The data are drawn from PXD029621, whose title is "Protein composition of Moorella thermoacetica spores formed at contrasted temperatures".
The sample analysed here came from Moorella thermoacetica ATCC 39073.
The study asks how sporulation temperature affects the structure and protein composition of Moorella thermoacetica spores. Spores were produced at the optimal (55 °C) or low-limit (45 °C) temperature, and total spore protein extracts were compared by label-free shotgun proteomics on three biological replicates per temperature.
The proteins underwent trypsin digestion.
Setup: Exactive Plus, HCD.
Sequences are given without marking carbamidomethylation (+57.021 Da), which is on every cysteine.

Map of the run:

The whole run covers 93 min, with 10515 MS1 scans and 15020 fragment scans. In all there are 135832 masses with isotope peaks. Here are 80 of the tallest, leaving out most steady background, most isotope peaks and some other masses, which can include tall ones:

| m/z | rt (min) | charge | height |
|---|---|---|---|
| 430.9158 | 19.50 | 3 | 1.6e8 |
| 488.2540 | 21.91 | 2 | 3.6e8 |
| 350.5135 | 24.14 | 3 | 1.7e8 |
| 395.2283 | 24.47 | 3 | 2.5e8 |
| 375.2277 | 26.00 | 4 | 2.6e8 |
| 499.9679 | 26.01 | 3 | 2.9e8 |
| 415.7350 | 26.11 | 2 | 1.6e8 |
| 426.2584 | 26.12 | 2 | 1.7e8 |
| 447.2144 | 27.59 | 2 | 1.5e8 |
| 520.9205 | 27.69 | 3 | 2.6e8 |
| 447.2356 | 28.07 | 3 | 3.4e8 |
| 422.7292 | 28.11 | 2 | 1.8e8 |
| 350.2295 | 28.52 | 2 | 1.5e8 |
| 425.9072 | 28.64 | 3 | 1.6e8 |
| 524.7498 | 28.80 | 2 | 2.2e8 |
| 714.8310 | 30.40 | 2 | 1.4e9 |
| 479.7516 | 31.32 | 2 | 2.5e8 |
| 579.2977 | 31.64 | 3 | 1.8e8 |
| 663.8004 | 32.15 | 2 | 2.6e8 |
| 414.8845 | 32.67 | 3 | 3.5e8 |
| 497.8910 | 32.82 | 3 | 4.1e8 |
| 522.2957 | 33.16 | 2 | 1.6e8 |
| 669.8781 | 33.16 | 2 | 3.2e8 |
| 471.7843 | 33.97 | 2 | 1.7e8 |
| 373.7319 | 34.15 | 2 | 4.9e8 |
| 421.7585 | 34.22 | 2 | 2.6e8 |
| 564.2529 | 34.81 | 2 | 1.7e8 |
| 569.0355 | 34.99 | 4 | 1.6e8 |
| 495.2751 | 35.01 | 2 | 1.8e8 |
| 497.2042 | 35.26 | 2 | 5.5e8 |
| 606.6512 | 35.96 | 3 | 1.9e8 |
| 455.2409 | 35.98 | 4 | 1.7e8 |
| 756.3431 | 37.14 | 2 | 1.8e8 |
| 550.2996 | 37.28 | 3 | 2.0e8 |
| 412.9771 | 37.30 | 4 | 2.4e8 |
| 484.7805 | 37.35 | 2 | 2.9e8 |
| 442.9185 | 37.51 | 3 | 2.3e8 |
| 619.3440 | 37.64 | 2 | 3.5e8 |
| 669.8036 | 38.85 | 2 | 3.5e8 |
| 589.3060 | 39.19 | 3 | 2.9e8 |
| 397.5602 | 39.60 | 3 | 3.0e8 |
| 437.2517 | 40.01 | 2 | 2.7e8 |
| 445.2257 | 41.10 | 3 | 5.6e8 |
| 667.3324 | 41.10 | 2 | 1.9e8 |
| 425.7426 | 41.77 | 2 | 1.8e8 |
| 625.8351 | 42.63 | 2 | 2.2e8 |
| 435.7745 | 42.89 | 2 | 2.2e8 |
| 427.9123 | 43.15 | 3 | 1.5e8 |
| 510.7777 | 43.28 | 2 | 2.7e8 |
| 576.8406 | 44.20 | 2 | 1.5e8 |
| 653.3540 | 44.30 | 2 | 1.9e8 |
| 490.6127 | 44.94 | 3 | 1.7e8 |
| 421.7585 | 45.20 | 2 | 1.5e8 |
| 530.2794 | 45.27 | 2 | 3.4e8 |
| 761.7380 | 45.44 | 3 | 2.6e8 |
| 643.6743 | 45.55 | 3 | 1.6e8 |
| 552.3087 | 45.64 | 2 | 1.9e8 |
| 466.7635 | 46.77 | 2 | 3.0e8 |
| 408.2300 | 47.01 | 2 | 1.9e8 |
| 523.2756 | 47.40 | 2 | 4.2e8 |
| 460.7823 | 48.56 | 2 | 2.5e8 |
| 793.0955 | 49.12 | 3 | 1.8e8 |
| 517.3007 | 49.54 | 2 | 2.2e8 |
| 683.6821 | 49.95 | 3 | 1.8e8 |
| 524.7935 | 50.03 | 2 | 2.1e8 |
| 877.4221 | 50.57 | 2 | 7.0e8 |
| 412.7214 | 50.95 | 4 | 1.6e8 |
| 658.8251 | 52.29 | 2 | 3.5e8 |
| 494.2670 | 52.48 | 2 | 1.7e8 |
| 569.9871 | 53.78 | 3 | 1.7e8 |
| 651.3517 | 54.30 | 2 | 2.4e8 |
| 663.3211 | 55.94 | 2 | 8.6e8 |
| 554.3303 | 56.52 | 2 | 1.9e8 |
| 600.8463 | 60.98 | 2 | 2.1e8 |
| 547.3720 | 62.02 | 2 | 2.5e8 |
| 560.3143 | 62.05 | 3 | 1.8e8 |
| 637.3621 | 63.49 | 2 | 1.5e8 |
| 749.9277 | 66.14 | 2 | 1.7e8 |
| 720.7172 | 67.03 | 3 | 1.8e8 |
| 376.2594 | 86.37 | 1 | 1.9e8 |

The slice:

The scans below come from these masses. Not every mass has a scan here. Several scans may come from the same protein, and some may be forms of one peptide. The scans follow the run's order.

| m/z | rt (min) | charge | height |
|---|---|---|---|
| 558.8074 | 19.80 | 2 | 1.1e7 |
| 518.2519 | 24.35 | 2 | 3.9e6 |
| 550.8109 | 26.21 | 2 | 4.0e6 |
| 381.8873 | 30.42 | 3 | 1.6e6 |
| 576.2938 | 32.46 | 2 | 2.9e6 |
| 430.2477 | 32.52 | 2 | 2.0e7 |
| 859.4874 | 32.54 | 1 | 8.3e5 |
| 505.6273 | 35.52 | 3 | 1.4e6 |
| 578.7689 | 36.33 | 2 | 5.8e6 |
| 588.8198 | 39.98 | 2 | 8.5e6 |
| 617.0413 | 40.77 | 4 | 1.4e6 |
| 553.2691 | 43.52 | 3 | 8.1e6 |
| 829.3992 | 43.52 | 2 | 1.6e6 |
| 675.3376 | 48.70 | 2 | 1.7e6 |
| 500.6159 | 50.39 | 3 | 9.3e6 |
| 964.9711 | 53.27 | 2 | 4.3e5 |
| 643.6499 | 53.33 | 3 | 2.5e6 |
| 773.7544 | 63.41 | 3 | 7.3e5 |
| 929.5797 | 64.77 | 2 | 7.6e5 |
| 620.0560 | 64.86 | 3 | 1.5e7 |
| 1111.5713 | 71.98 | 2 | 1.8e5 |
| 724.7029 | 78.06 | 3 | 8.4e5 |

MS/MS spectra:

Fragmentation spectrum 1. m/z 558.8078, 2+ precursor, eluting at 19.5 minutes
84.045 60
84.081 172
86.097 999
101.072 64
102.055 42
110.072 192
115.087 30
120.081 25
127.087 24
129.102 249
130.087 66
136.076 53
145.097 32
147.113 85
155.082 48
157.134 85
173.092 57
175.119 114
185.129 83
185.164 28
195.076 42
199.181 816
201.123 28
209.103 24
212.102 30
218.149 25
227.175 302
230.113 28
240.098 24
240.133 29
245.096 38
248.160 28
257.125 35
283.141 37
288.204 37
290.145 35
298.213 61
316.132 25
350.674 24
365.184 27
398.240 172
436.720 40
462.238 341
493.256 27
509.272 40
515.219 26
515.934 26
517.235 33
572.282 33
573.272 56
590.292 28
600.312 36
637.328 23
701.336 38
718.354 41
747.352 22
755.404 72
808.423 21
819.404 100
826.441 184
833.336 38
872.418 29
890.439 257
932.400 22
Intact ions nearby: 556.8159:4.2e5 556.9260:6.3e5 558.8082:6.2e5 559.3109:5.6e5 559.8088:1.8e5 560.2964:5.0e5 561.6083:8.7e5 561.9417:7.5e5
Top hit: LIATQQPM[Oxidation]AK
Assignment confidence: 99%
Could also be: none in contention
Source protein: Phosphate-specific transport system accessory protein PhoU (Moth_0115, Q2RM85)
Fragment assignments: 84.045 -> imm Q-NH3; 84.081 -> imm K-NH3; 86.097 -> imm L/I; 101.072 -> imm Q; 129.102 -> y(1)-H2O; 130.087 -> y(1)-NH3; 145.097 -> internal AT-CO; 147.113 -> y(1); 155.082 -> internal AT-H2O; 157.134 -> internal IA-CO; 173.092 -> internal AT; 185.129 -> internal IA; 199.181 -> a(2); 201.123 -> y(2)-NH3; 212.102 -> internal TQ-H2O; 218.149 -> y(2); 227.175 -> b(2); 230.113 -> internal TQ; 245.096 -> internal PM[Oxidation]; 257.125 -> internal QQ; 298.213 -> b(3); 316.132 -> internal PM[Oxidation]A; 365.184 -> y(3); 398.240 -> y(4)-CH4SO; 436.720 -> y(8)-H2O++; 462.238 -> y(4); 493.256 -> y(9)-H2O++; 573.272 -> y(5)-NH3; 590.292 -> y(5); 718.354 -> y(6); 755.404 -> y(7)-CH4SO; 819.404 -> y(7); 826.441 -> y(8)-CH4SO; 890.439 -> y(8)

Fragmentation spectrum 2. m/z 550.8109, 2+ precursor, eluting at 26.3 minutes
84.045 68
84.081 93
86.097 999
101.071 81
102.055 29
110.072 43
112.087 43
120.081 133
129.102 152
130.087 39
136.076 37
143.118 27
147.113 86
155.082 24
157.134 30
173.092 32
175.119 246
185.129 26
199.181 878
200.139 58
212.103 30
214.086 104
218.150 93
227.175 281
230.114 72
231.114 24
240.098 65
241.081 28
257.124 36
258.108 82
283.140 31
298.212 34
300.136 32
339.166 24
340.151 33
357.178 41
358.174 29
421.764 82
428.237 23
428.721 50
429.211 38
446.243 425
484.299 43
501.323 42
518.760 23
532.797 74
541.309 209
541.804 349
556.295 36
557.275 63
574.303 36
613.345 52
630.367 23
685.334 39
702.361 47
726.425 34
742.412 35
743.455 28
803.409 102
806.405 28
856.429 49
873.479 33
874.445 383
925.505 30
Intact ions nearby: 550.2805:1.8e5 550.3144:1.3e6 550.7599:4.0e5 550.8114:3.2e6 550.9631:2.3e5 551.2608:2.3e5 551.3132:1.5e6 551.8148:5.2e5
Compared with scan 1, this peptide measures about 15.99 Da lighter. Shared peaks include scan 1's b(2), b(3), y(1) and y(2). Moved by the same mass: scan 1's y(4) to 446.243, y(5) to 574.303, y(6) to 702.361, y(7) to 803.409, y(8) to 874.445.
Top hit: LIATQQPMAK
Assignment confidence: 99%
Could also be: none in contention
Source protein: Phosphate-specific transport system accessory protein PhoU (Moth_0115, Q2RM85)
Fragment assignments: 84.045 -> imm Q-NH3; 84.081 -> imm K-NH3; 86.097 -> imm L/I; 101.071 -> imm Q; 129.102 -> y(1)-H2O; 130.087 -> y(1)-NH3; 147.113 -> y(1); 155.082 -> internal AT-H2O; 157.134 -> internal IA-CO; 173.092 -> internal AT; 185.129 -> internal IA; 199.181 -> a(2); 200.139 -> y(2)-H2O; 212.103 -> internal TQ-H2O; 218.150 -> y(2); 227.175 -> b(2); 230.114 -> internal TQ; 257.124 -> internal QQ; 298.212 -> b(3); 300.136 -> internal PMA; 358.174 -> internal TQQ; 428.721 -> y(8)-H2O++; 429.211 -> internal ATQQ; 446.243 -> y(4); 541.804 -> precursor-H2O++; 557.275 -> y(5)-NH3; 574.303 -> y(5); 685.334 -> y(6)-NH3; 702.361 -> y(6); 803.409 -> y(7); 856.429 -> y(8)-H2O; 874.445 -> y(8)

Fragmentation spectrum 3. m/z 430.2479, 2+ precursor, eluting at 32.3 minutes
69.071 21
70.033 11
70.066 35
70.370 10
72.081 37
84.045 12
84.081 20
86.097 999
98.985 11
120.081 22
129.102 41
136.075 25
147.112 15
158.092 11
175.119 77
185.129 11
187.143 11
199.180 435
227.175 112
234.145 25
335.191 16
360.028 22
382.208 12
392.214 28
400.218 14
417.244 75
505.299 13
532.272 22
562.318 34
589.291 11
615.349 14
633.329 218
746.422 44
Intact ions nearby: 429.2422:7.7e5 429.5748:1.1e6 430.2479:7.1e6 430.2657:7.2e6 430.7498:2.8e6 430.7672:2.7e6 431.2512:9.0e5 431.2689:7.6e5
Top hit: IITDLER
Assignment confidence: 98%
Could also be: none in contention
Source protein: Phosphate-specific transport system accessory protein PhoU (Moth_0115, Q2RM85)
Fragment assignments: 84.045 -> imm E-H2O; 86.097 -> imm L/I; 158.092 -> y(1)-NH3; 175.119 -> y(1); 199.180 -> a(2); 227.175 -> b(2); 400.218 -> y(3)-NH3; 417.244 -> y(3); 532.272 -> y(4)
Further peaks fit a co-eluting peptide: ILAGLGTSK [z=2] - 147.112 -> y(1); 234.145 -> y(2); 335.191 -> y(3); 392.214 -> y(4); 505.299 -> y(5); 562.318 -> y(6)

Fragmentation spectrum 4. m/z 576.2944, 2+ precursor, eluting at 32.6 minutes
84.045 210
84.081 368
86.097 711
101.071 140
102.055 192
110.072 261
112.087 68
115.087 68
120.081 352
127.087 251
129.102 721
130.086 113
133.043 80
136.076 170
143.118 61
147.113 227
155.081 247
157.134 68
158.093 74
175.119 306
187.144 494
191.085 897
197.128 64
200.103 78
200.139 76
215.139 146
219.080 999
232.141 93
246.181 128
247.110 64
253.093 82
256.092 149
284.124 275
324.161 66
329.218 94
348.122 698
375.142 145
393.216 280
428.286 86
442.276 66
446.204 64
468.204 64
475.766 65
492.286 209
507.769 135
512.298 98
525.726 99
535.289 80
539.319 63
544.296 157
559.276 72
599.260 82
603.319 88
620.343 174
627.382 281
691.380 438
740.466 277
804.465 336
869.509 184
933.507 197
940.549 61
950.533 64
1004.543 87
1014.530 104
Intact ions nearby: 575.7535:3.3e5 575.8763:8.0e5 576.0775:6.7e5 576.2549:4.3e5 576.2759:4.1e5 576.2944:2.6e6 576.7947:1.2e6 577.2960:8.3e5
Top hit: M[Oxidation]AELAQVM[Oxidation]VK
Assignment confidence: 99%
Could also be: none in contention
Source protein: Phosphate-specific transport system accessory protein PhoU (Moth_0115, Q2RM85)
Fragment assignments: 84.045 -> imm E-H2O; 84.081 -> imm K-NH3; 86.097 -> imm L/I; 101.071 -> imm Q; 102.055 -> imm E; 129.102 -> y(1)-H2O; 130.086 -> y(1)-NH3; 147.113 -> y(1); 155.081 -> b(2)-CH4SO; 191.085 -> a(2); 200.103 -> internal AQ; 219.080 -> b(2); 246.181 -> y(2); 247.110 -> internal VM[Oxidation]; 284.124 -> b(3)-CH4SO; 329.218 -> y(3)-CH4SO; 348.122 -> b(3); 393.216 -> y(3); 428.286 -> y(4)-CH4SO; 446.204 -> internal AQVM[Oxidation]; 492.286 -> y(4); 544.296 -> precursor-CH4SO++; 603.319 -> y(5)-NH3; 620.343 -> y(5); 627.382 -> y(6)-CH4SO; 691.380 -> y(6); 740.466 -> y(7)-CH4SO; 804.465 -> y(7); 869.509 -> y(8)-CH4SO; 933.507 -> y(8); 940.549 -> y(9)-CH4SO; 1004.543 -> y(9)

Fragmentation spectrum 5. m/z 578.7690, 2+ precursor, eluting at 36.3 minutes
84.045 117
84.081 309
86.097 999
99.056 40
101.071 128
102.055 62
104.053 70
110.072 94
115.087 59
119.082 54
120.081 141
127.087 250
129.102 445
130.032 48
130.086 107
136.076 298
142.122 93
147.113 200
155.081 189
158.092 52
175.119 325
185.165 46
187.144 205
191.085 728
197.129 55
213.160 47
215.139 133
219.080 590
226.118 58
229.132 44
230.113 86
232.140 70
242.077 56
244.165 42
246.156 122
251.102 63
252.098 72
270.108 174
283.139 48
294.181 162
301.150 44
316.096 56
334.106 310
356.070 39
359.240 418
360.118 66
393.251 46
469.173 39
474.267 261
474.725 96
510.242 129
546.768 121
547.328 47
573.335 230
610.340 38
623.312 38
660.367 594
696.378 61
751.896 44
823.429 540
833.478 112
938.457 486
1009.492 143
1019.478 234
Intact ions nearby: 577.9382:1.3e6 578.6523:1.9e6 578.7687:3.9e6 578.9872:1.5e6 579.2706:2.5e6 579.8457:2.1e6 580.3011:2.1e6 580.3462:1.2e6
Top hit: M[Oxidation]ADYSVDIAR
Assignment confidence: 99%
Could also be: none in contention
Source protein: Phosphate-specific transport system accessory protein PhoU (Moth_0115, Q2RM85)
Fragment assignments: 86.097 -> imm L/I; 104.053 -> imm M; 136.076 -> imm Y; 155.081 -> b(2)-CH4SO; 158.092 -> y(1)-NH3; 175.119 -> y(1); 191.085 -> a(2); 219.080 -> b(2); 229.132 -> y(2)-NH3; 246.156 -> y(2); 251.102 -> internal YS; 270.108 -> b(3)-CH4SO; 316.096 -> b(3)-H2O; 334.106 -> b(3); 359.240 -> y(3); 474.267 -> y(4); 546.768 -> precursor-CH4SO++; 573.335 -> y(5); 660.367 -> y(6); 823.429 -> y(7); 938.457 -> y(8); 1009.492 -> y(9)

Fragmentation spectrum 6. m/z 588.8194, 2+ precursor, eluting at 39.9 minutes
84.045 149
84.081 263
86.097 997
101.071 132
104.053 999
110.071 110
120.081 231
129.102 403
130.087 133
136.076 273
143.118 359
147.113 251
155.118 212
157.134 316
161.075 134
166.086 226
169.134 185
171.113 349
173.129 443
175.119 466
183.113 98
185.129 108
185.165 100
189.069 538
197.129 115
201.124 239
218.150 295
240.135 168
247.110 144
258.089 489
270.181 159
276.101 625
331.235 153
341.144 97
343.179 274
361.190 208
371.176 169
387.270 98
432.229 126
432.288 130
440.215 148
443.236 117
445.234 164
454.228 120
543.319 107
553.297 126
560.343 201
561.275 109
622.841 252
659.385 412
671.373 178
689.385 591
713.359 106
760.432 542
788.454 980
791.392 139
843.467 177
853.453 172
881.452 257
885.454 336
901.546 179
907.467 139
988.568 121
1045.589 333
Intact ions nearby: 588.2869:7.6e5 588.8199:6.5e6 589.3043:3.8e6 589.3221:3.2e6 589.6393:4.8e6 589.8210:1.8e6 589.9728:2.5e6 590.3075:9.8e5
Top hit: MGSIVEQTIAK
Assignment confidence: 99%
Could also be: none in contention
Source protein: Phosphate-specific transport system accessory protein PhoU (Moth_0115, Q2RM85)
Fragment assignments: 84.045 -> imm E-H2O; 84.081 -> imm K-NH3; 86.097 -> imm L/I; 101.071 -> imm Q; 104.053 -> imm M; 129.102 -> y(1)-H2O; 130.087 -> y(1)-NH3; 147.113 -> y(1); 161.075 -> a(2); 189.069 -> b(2); 201.124 -> y(2)-NH3; 218.150 -> y(2); 258.089 -> b(3)-H2O; 276.101 -> b(3); 331.235 -> y(3); 371.176 -> b(4)-H2O; 432.288 -> y(4); 543.319 -> y(5)-NH3; 560.343 -> y(5); 671.373 -> y(6)-H2O; 689.385 -> y(6); 788.454 -> y(7); 901.546 -> y(8); 988.568 -> y(9); 1045.589 -> y(10)
Further peaks fit a co-eluting peptide: AIQERDPAPVQEWAR [z=3] - 175.119 -> y(1); 185.129 -> b(2); 561.275 -> y(4); 713.359 -> b(6); 881.452 -> b(8); 885.454 -> y(7)

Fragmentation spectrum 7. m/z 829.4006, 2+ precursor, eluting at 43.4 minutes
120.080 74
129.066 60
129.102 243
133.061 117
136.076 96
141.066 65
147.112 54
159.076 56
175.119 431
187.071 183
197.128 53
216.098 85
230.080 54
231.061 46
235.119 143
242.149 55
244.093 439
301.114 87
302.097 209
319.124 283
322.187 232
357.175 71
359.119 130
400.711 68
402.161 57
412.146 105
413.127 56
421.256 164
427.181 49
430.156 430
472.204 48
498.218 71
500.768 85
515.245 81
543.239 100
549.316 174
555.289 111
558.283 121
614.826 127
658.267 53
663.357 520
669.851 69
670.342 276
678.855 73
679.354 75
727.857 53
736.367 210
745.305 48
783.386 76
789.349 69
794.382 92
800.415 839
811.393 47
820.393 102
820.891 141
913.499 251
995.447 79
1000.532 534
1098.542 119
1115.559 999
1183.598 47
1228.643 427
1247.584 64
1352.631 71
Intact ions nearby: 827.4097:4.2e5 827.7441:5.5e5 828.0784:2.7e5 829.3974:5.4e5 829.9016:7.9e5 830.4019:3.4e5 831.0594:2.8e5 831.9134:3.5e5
Top hit: ADDQIDSLHNQVFR
Assignment confidence: 99%
Could also be: none in contention
Source protein: Phosphate-specific transport system accessory protein PhoU (Moth_0115, Q2RM85)
Fragment assignments: 120.080 -> imm F; 159.076 -> a(2); 175.119 -> y(1); 187.071 -> b(2); 216.098 -> internal DQ-CO; 231.061 -> internal DD; 242.149 -> internal QI; 244.093 -> internal DQ; 302.097 -> b(3); 322.187 -> y(2); 357.175 -> internal DQI; 359.119 -> internal DDQ; 402.161 -> a(4); 412.146 -> b(4)-H2O; 413.127 -> b(4)-NH3; 421.256 -> y(3); 430.156 -> b(4); 472.204 -> internal DDQI; 500.768 -> y(8)++; 515.245 -> a(5); 543.239 -> b(5); 549.316 -> y(4); 558.283 -> y(9)++; 614.826 -> y(10)++; 658.267 -> b(6); 663.357 -> y(5); 669.851 -> y(11)-H2O++; 670.342 -> y(11)-NH3++; 678.855 -> y(11)++; 679.354 -> y(11)++ 13C; 727.857 -> y(12)-NH3++; 736.367 -> y(12)++; 745.305 -> b(7); 783.386 -> y(6)-NH3; 800.415 -> y(6); 820.393 -> precursor-H2O++; 820.891 -> precursor-NH3++; 913.499 -> y(7); 995.447 -> b(9); 1000.532 -> y(8); 1098.542 -> y(9)-NH3; 1115.559 -> y(9); 1228.643 -> y(10)

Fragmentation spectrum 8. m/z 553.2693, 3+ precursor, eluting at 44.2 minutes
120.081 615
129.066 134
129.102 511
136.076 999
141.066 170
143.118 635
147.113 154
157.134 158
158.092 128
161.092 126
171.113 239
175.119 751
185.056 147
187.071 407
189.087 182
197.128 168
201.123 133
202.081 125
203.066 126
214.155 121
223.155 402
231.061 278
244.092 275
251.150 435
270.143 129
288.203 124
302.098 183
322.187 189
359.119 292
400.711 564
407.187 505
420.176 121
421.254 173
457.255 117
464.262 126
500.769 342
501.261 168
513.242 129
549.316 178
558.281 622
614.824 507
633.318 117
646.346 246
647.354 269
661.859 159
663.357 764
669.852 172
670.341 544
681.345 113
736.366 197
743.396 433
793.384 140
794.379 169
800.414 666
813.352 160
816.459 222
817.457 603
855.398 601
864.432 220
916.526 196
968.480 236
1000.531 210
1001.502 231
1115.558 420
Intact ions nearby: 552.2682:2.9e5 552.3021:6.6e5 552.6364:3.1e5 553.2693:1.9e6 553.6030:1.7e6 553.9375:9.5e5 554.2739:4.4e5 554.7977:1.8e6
The same neutral mass as scan 7, at another charge. Recurring here: that scan's y(5), y(6), y(8), y(8)++, y(9), y(9)++, y(10)++ and y(12)++.
Top hit: ADDQIDSLHNQVFR
Assignment confidence: 99%
Could also be: none in contention
Source protein: Phosphate-specific transport system accessory protein PhoU (Moth_0115, Q2RM85)
Fragment assignments: 120.081 -> imm F; 158.092 -> y(1)-NH3; 175.119 -> y(1); 185.056 -> internal DS-H2O; 187.071 -> b(2); 201.123 -> internal SL; 203.066 -> internal DS; 223.155 -> internal LH-CO; 231.061 -> internal DD; 244.092 -> internal DQ; 251.150 -> internal LH; 302.098 -> b(3); 322.187 -> y(2); 359.119 -> internal DDQ; 400.711 -> y(6)++; 421.254 -> y(3); 457.255 -> y(7)++; 500.769 -> y(8)++; 549.316 -> y(4); 558.281 -> y(9)++; 614.824 -> y(10)++; 663.357 -> y(5); 669.852 -> y(11)-H2O++; 670.341 -> y(11)-NH3++; 736.366 -> y(12)++; 800.414 -> y(6); 1000.531 -> y(8); 1115.558 -> y(9)

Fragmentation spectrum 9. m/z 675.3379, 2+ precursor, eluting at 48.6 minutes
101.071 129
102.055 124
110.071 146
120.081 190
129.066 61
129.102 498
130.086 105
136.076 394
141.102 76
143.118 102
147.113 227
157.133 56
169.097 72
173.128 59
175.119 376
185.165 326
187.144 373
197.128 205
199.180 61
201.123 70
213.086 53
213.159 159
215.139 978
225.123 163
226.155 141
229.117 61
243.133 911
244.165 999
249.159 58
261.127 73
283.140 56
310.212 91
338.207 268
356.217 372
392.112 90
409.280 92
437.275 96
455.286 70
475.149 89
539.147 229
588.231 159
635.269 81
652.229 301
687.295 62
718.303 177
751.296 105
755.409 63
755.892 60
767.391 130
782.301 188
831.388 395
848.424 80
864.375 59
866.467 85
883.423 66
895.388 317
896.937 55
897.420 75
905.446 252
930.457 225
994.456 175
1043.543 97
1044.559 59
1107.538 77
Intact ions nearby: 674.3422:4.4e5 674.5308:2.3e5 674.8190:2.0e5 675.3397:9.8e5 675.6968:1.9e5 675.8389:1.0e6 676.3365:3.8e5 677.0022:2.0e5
Top hit: ELLVLM[Oxidation]M[Oxidation]EDPK
Assignment confidence: 99%
Could also be: none in contention
Source protein: Phosphate-specific transport system accessory protein PhoU (Moth_0115, Q2RM85)
Fragment assignments: 102.055 -> a(1); 129.102 -> y(1)-H2O; 130.086 -> y(1)-NH3; 147.113 -> y(1); 185.165 -> internal LV-CO; 213.086 -> internal DP; 213.159 -> internal LV; 215.139 -> a(2); 225.123 -> b(2)-H2O; 226.155 -> y(2)-H2O; 243.133 -> b(2); 244.165 -> y(2); 261.127 -> internal LM[Oxidation]; 338.207 -> b(3)-H2O; 356.217 -> b(3); 392.112 -> internal M[Oxidation]ED; 437.275 -> b(4)-H2O; 455.286 -> b(4); 539.147 -> internal M[Oxidation]M[Oxidation]ED; 635.269 -> y(5); 718.303 -> y(6)-CH4SO; 782.301 -> y(6); 831.388 -> y(7)-CH4SO; 895.388 -> y(7); 930.457 -> y(8)-CH4SO; 994.456 -> y(8); 1043.543 -> y(9)-CH4SO; 1107.538 -> y(9)

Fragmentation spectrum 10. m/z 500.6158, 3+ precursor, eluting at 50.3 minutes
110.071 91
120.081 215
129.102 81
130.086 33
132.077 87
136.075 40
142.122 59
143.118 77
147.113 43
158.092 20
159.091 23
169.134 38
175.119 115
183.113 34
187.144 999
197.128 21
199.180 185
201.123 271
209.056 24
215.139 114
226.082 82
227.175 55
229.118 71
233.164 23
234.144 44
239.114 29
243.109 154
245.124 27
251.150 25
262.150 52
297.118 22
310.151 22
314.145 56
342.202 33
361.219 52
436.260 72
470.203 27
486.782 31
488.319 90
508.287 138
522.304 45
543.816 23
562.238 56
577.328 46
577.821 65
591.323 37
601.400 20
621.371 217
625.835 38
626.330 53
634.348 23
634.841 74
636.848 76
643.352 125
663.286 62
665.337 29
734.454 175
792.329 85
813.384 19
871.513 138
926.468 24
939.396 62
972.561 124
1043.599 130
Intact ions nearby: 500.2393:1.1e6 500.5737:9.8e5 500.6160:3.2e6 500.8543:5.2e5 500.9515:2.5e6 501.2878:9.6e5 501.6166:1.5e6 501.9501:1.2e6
Top hit: TINQATHLLFVSR
Assignment confidence: 99%
Could also be: none in contention
Source protein: Phosphate-specific transport system accessory protein PhoU (Moth_0115, Q2RM85)
Fragment assignments: 110.071 -> imm H; 120.081 -> imm F; 158.092 -> y(1)-NH3; 175.119 -> y(1); 187.144 -> a(2); 197.128 -> b(2)-H2O; 199.180 -> internal LL-CO; 215.139 -> b(2); 227.175 -> internal LL; 239.114 -> internal TH; 243.109 -> internal NQ; 245.124 -> y(2)-NH3; 251.150 -> internal HL; 262.150 -> y(2); 310.151 -> internal ATH; 314.145 -> internal NQA; 361.219 -> y(3); 436.260 -> y(7)++; 486.782 -> y(8)++; 508.287 -> y(4); 522.304 -> y(9)++; 577.328 -> y(10)-H2O++; 577.821 -> y(10)-NH3++; 621.371 -> y(5); 634.348 -> y(11)-H2O++; 634.841 -> y(11)-NH3++; 643.352 -> y(11)++; 734.454 -> y(6); 871.513 -> y(7); 972.561 -> y(8); 1043.599 -> y(9)

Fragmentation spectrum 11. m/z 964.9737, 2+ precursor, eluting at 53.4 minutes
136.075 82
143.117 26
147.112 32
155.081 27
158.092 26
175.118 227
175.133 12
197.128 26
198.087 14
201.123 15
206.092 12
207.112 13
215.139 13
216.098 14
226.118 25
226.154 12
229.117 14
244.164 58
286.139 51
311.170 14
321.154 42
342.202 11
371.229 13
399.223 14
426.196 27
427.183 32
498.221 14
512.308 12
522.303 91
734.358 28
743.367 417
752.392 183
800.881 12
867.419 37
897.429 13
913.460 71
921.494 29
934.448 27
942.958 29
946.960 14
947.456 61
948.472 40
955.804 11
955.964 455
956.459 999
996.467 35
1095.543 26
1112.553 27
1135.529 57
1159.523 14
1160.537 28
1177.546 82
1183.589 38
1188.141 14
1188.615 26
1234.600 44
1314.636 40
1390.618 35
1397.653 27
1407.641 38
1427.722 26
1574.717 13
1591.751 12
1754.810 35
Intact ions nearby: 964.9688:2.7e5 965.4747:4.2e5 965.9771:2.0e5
Top hit: QSLDAYVREDTELAYR
Assignment confidence: 99%
Could also be: none in contention
Source protein: Phosphate-specific transport system accessory protein PhoU (Moth_0115, Q2RM85)
Fragment assignments: 136.075 -> imm Y; 158.092 -> y(1)-NH3; 175.118 -> y(1); 198.087 -> b(2)-H2O; 201.123 -> internal SL; 216.098 -> b(2); 229.117 -> internal LD; 311.170 -> b(3)-H2O; 321.154 -> y(2)-NH3; 426.196 -> b(4)-H2O; 427.183 -> b(4)-NH3; 498.221 -> b(5)-NH3; 522.303 -> y(4); 734.358 -> y(12)-H2O++; 743.367 -> y(12)++; 752.392 -> y(6); 800.881 -> y(13)++; 867.419 -> y(7); 955.964 -> precursor-H2O++; 956.459 -> precursor-NH3++; 996.467 -> y(8); 1135.529 -> y(9)-NH3; 1177.546 -> b(10); 1234.600 -> y(10)-NH3; 1390.618 -> b(12)-NH3; 1407.641 -> b(12); 1574.717 -> b(14)-NH3; 1591.751 -> b(14); 1754.810 -> b(15)

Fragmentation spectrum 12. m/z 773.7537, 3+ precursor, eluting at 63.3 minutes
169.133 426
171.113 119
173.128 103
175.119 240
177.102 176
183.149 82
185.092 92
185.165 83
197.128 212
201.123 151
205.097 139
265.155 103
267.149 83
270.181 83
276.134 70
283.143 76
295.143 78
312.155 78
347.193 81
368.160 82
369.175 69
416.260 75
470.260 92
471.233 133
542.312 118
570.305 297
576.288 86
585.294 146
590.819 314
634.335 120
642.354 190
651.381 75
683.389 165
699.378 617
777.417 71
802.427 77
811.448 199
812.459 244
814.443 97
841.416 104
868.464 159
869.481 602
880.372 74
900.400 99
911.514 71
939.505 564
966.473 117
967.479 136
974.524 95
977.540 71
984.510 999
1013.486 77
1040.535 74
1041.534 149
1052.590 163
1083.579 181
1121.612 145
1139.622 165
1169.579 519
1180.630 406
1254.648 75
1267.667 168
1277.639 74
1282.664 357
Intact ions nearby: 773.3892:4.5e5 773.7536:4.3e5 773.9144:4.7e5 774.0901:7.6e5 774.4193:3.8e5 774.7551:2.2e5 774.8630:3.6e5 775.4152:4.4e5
Top hit: GLYHVLQGAISPVDGIGPEQLR
Assignment confidence: 99%
Could also be: none in contention
Source protein: Recombination protein RecR (recR, Q2RMH0)
Fragment assignments: 169.133 -> internal PV-CO; 171.113 -> b(2); 173.128 -> internal IS-CO; 175.119 -> y(1); 185.092 -> internal SP; 197.128 -> internal PV; 201.123 -> internal IS; 312.155 -> internal PVD; 369.175 -> internal PVDG; 416.260 -> y(3); 470.260 -> b(9)++; 471.233 -> b(4); 542.312 -> a(5); 570.305 -> b(5); 590.819 -> y(11)++; 634.335 -> y(12)++; 642.354 -> y(5); 683.389 -> b(6); 699.378 -> y(6); 802.427 -> b(16)-NH3++; 811.448 -> b(7); 812.459 -> y(7); 868.464 -> b(8); 869.481 -> y(8); 911.514 -> a(9); 939.505 -> b(9); 967.479 -> y(9)-NH3; 984.510 -> y(9); 1052.590 -> b(10); 1083.579 -> y(10); 1121.612 -> b(11)-H2O; 1139.622 -> b(11); 1180.630 -> y(11); 1267.667 -> y(12)
Further peaks fit a co-eluting peptide: GFATQSLAM[Oxidation]YLAEK [z=2] - 205.097 -> b(2); 276.134 -> b(3); 347.193 -> y(3); 841.416 -> y(7); 1041.534 -> y(9); 1169.579 -> y(10)

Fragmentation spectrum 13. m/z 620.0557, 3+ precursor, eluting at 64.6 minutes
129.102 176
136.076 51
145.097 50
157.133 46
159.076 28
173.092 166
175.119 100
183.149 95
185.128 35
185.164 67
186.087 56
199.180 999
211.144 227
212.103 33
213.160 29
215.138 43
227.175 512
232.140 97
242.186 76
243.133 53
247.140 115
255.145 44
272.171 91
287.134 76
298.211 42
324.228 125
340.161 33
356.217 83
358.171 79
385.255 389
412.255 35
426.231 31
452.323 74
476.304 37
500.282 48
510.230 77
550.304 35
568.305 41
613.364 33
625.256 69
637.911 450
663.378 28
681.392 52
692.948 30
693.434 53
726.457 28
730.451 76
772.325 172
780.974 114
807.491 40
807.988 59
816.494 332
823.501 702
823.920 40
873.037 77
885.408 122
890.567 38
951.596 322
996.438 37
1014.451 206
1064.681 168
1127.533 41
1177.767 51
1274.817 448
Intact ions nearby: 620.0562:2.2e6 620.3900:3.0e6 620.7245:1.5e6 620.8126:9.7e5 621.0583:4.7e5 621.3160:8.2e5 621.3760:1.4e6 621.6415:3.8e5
Top hit: ILATGQPLIKPLIDIPR
Assignment confidence: 99%
Could also be: none in contention
Source protein: Phosphate-specific transport system accessory protein PhoU (Moth_0115, Q2RM85)
Fragment assignments: 145.097 -> internal AT-CO; 157.133 -> internal LA-CO; 159.076 -> internal TG; 173.092 -> internal AT; 175.119 -> y(1); 183.149 -> internal PL-CO; 185.128 -> internal LA; 186.087 -> internal GQ; 199.180 -> a(2); 211.144 -> internal PL; 227.175 -> b(2); 242.186 -> internal IK; 255.145 -> y(2)-NH3; 272.171 -> y(2); 287.134 -> internal TGQ; 298.211 -> b(3); 324.228 -> internal PLI; 358.171 -> internal ATGQ; 385.255 -> y(3); 412.255 -> y(7)++; 452.323 -> internal PLIK; 476.304 -> y(8)++; 500.282 -> y(4); 613.364 -> y(5); 637.911 -> y(11)++; 663.378 -> b(7)-H2O; 681.392 -> b(7); 693.434 -> y(12)-NH3++; 730.451 -> y(13)++; 780.974 -> y(14)++; 807.491 -> y(15)-H2O++; 807.988 -> y(15)-NH3++; 816.494 -> y(15)++; 823.501 -> y(7); 873.037 -> y(16)++; 951.596 -> y(8); 1064.681 -> y(9); 1177.767 -> y(10); 1274.817 -> y(11)

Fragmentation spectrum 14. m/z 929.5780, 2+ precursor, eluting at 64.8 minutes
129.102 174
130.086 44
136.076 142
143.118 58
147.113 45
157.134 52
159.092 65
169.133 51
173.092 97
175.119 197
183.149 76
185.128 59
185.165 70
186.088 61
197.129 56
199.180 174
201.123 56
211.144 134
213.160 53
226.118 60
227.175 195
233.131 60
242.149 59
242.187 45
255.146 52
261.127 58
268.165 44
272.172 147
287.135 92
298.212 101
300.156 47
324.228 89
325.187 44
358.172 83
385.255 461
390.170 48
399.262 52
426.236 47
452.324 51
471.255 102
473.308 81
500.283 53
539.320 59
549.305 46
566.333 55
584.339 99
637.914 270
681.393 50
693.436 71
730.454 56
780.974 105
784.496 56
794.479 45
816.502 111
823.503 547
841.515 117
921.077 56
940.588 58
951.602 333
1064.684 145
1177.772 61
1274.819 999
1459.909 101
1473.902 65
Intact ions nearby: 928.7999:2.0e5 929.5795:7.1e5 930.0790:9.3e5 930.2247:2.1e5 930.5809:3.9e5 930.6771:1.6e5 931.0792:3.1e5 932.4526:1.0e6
The same neutral mass as scan 13, at another charge and at about the same time. Shared peaks include that scan's y(8), y(9), y(10), y(11), y(11)++, y(13)++, y(14)++ and y(15)++.
Top hit: ILATGQPLIKPLIDIPR
Assignment confidence: 99%
Could also be: none in contention
Source protein: Phosphate-specific transport system accessory protein PhoU (Moth_0115, Q2RM85)
Fragment assignments: 157.134 -> internal LA-CO; 173.092 -> internal AT; 175.119 -> y(1); 183.149 -> internal PL-CO; 185.128 -> internal LA; 186.088 -> internal GQ; 199.180 -> a(2); 211.144 -> internal PL; 226.118 -> internal QP; 227.175 -> b(2); 242.187 -> internal IK; 255.146 -> y(2)-NH3; 272.172 -> y(2); 287.135 -> internal TGQ; 298.212 -> b(3); 324.228 -> internal PLI; 358.172 -> internal ATGQ; 385.255 -> y(3); 399.262 -> b(4); 452.324 -> internal PLIK; 500.283 -> y(4); 566.333 -> b(6)-H2O; 584.339 -> b(6); 637.914 -> y(11)++; 681.393 -> b(7); 693.436 -> y(12)-NH3++; 730.454 -> y(13)++; 780.974 -> y(14)++; 794.479 -> b(8); 816.502 -> y(15)++; 823.503 -> y(7); 921.077 -> precursor-NH3++; 951.602 -> y(8); 1064.684 -> y(9); 1177.772 -> y(10); 1274.819 -> y(11); 1459.909 -> y(13); 1473.902 -> b(14)

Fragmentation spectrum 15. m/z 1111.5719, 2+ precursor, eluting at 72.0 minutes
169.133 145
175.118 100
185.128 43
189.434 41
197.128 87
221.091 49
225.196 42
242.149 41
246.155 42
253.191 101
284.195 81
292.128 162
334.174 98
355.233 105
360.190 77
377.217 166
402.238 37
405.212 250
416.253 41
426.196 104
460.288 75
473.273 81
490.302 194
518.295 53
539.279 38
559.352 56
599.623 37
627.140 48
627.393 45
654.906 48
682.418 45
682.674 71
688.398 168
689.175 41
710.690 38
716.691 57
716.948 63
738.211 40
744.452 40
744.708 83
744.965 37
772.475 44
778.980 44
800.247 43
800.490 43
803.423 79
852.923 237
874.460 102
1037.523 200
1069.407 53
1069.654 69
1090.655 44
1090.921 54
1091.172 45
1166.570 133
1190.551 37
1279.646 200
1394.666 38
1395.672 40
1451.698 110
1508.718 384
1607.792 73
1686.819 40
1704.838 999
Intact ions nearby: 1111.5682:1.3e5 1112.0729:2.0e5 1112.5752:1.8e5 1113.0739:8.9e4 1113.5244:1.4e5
Top hit: LAYGLPVGGDLEYADEVTLAR
Assignment confidence: 99%
Could also be: none in contention
Source protein: Recombination protein RecR (recR, Q2RMH0)
Fragment assignments: 169.133 -> internal PV-CO; 175.118 -> y(1); 185.128 -> b(2); 197.128 -> internal PV; 221.091 -> internal YG; 246.155 -> y(2); 292.128 -> internal AYG; 334.174 -> internal YGL; 377.217 -> a(4); 405.212 -> b(4); 426.196 -> internal PVGGD; 460.288 -> y(4); 490.302 -> a(5); 518.295 -> b(5); 539.279 -> internal PVGGDL; 559.352 -> y(5); 688.398 -> y(6); 803.423 -> y(7); 852.923 -> y(16)++; 874.460 -> y(8); 1037.523 -> y(9); 1166.570 -> y(10); 1279.646 -> y(11); 1394.666 -> y(12); 1395.672 -> y(12) 13C; 1451.698 -> y(13); 1508.718 -> y(14); 1607.792 -> y(15); 1686.819 -> y(16)-H2O; 1704.838 -> y(16)

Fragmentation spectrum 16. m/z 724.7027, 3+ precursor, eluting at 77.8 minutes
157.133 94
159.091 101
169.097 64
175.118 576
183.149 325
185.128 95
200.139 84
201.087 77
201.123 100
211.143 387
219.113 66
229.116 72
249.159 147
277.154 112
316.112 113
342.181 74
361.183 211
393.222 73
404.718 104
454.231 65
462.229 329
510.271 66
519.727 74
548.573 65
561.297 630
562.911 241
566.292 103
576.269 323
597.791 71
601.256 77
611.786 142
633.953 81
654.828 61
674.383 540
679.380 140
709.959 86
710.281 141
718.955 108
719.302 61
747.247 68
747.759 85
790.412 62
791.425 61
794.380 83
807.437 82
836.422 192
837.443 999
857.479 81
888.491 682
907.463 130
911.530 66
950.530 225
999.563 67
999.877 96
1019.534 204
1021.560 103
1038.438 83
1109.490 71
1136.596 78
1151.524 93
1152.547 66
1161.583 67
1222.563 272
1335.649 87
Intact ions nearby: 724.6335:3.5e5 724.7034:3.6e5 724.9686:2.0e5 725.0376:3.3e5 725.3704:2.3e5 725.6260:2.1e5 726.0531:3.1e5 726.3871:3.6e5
Top hit: IADHATNIAEDAIYLVTGER
Assignment confidence: 99%
Could also be: none in contention
Source protein: Phosphate-specific transport system accessory protein PhoU (Moth_0115, Q2RM85)
Fragment assignments: 157.133 -> a(2); 175.118 -> y(1); 185.128 -> b(2); 201.087 -> internal AE; 201.123 -> internal VT; 219.113 -> b(4)++; 249.159 -> internal IY-CO; 277.154 -> internal IY; 316.112 -> internal AED; 361.183 -> y(3); 454.231 -> b(9)++; 462.229 -> y(4); 561.297 -> y(5); 576.269 -> b(11)++; 611.786 -> b(12)++; 674.383 -> y(6); 836.422 -> b(8); 837.443 -> y(7); 907.463 -> b(9); 950.530 -> y(8); 1021.560 -> y(9); 1136.596 -> y(10); 1151.524 -> b(11); 1222.563 -> b(12); 1335.649 -> b(13)

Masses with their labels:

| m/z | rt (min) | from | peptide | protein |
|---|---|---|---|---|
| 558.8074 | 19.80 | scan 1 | LIATQQPM[Oxidation]AK | Phosphate-specific transport system accessory protein PhoU (Q2RM85) |
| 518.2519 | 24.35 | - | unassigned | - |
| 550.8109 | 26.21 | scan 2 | LIATQQPMAK | Phosphate-specific transport system accessory protein PhoU (Q2RM85) |
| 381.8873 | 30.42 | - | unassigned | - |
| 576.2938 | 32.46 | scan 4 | M[Oxidation]AELAQVM[Oxidation]VK | Phosphate-specific transport system accessory protein PhoU (Q2RM85) |
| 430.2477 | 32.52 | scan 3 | IITDLER | Phosphate-specific transport system accessory protein PhoU (Q2RM85) |
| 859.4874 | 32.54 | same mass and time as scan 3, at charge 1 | IITDLER | Phosphate-specific transport system accessory protein PhoU (Q2RM85) |
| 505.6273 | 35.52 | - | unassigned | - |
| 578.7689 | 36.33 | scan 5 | M[Oxidation]ADYSVDIAR | Phosphate-specific transport system accessory protein PhoU (Q2RM85) |
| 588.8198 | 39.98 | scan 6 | MGSIVEQTIAK | Phosphate-specific transport system accessory protein PhoU (Q2RM85) |
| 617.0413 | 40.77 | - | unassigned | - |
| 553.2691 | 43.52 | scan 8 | ADDQIDSLHNQVFR | Phosphate-specific transport system accessory protein PhoU (Q2RM85) |
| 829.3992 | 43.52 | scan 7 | ADDQIDSLHNQVFR | Phosphate-specific transport system accessory protein PhoU (Q2RM85) |
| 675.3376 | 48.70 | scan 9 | ELLVLM[Oxidation]M[Oxidation]EDPK | Phosphate-specific transport system accessory protein PhoU (Q2RM85) |
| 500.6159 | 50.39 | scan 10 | TINQATHLLFVSR | Phosphate-specific transport system accessory protein PhoU (Q2RM85) |
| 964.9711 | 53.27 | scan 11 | QSLDAYVREDTELAYR | Phosphate-specific transport system accessory protein PhoU (Q2RM85) |
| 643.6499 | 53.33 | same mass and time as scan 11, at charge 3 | QSLDAYVREDTELAYR | Phosphate-specific transport system accessory protein PhoU (Q2RM85) |
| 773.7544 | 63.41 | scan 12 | GLYHVLQGAISPVDGIGPEQLR | recR |
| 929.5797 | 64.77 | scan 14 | ILATGQPLIKPLIDIPR | Phosphate-specific transport system accessory protein PhoU (Q2RM85) |
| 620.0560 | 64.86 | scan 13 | ILATGQPLIKPLIDIPR | Phosphate-specific transport system accessory protein PhoU (Q2RM85) |
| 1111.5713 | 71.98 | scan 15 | LAYGLPVGGDLEYADEVTLAR | recR |
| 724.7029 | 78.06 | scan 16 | IADHATNIAEDAIYLVTGER | Phosphate-specific transport system accessory protein PhoU (Q2RM85) |

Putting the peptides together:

- Scans 1, 2, 3, 4, 5, 6, 7, 8, 9, 10, 11, 13, 14 and 16: 11 peptides of Phosphate-specific transport system accessory protein PhoU (Moth_0115, Q2RM85). These scans cover residues 34-44, 81-90, 101-117, 122-164, 168-205 and 210-229 of its 234 residues.
- Scans 12 and 15: 2 peptides of Recombination protein RecR (recR, Q2RMH0). These scans cover residues 102-123 and 170-190 of its 199 residues.